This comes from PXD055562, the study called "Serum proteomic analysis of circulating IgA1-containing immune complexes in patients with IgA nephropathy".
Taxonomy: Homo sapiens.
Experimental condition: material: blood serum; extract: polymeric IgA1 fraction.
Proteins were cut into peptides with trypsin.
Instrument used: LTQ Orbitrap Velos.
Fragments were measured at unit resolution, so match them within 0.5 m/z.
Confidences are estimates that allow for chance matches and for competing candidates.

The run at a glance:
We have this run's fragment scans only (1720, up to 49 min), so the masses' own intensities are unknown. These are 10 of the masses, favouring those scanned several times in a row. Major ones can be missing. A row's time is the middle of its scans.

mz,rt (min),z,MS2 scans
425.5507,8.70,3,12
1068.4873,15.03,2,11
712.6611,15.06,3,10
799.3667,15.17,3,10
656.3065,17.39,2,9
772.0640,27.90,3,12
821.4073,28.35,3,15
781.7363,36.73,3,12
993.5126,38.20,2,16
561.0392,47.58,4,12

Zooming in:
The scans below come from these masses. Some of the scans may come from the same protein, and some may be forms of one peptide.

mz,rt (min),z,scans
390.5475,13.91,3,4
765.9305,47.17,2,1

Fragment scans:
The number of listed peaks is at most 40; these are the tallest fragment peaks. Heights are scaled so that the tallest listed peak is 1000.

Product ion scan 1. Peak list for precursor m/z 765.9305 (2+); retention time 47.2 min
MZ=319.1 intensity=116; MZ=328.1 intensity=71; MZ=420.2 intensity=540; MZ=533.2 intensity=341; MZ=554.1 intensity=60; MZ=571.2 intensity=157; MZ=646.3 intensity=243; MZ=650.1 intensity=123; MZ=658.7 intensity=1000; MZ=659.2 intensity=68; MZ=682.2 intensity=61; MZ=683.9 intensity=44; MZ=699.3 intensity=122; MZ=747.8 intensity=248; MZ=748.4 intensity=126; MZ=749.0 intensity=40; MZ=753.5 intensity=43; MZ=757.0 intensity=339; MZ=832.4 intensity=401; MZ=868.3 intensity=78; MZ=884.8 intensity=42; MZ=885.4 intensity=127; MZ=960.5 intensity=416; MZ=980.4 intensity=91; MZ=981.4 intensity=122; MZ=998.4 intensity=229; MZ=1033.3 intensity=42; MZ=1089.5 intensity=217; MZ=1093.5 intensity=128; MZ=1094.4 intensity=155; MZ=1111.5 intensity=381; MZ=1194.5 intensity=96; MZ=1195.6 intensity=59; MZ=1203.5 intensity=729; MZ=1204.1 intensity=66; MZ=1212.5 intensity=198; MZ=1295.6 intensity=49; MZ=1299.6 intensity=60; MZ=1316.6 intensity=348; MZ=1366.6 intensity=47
Fragment ions: 319.1: y3; 420.2: y4; 533.2: y5; 646.3: y6; 885.4: b8; 998.4: b9; 1111.5: b10; 1212.5: b11; 868.3: b8-NH3; 980.4: b9-H2O; 981.4: b9-NH3; 1093.5: b10-H2O; 1094.4: b10-NH3; 1194.5: b11-H2O; 1366.6: b13-H2O; 1299.6: a12; 757.0: p-H2O^2
Sequence: SNVPKVM[+15.9949]ILITDGK - very likely, 90%
Protein: Collagen alpha-1(XII) chain (COL12A1, Q99715)

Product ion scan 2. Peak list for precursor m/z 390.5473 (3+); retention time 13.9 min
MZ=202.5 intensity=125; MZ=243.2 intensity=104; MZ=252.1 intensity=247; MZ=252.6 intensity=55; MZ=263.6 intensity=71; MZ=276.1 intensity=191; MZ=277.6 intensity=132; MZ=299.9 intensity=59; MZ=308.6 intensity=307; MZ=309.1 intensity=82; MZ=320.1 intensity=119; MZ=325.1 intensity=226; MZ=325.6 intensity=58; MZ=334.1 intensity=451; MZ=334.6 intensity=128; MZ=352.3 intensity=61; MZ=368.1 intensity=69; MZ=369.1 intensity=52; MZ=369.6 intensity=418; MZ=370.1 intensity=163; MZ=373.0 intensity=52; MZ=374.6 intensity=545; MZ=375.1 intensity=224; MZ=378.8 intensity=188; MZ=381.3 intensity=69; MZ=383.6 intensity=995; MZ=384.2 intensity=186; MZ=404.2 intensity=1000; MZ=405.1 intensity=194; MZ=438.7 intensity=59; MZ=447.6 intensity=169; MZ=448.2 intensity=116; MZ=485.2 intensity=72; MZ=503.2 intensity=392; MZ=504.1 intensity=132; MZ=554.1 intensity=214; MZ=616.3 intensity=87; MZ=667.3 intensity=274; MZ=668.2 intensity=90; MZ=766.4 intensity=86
Fragment ions: 404.2: y3; 202.5: y3^2; 503.2: y4; 616.3: y5; 308.6: y5^2; 554.1: b5; 277.6: b5^2; 667.3: b6; 334.1: b6^2; 766.4: b7; 383.6: b7^2; 448.2: b8^2; 485.2: y4-H2O; 299.9: y5-H2O^2; 325.1: b6-H2O^2; 374.6: b7-H2O^2; 370.1: a3; 405.1: y3 M+1; 504.1: y4 M+1; 668.2: b6 M+1
Sequence: SYM[+15.9949]VGLVEKK - likely, 70%; something else - long shot, 30%
Protein: Protein phosphatase 1 regulatory subunit 36 (PPP1R36, Q96LQ0), if the peptide is right

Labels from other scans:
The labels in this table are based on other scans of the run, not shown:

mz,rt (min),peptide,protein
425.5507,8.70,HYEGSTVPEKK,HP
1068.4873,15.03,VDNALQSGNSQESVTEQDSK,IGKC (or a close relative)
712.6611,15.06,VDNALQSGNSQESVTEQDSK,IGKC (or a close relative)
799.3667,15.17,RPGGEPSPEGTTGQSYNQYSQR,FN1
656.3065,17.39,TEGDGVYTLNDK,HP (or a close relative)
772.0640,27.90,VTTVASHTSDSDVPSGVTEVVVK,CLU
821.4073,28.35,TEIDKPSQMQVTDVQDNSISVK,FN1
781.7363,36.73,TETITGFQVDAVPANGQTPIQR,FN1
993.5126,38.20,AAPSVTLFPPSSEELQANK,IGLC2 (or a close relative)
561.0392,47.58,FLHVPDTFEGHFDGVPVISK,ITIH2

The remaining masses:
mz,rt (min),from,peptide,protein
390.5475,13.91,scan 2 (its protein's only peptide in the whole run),SYM[+15.9949]VGLVEKK (uncertain),"PPP1R36, if the peptide is right (rests on one peptide)"
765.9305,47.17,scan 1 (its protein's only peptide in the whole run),SNVPKVM[+15.9949]ILITDGK,COL12A1 (rests on one peptide)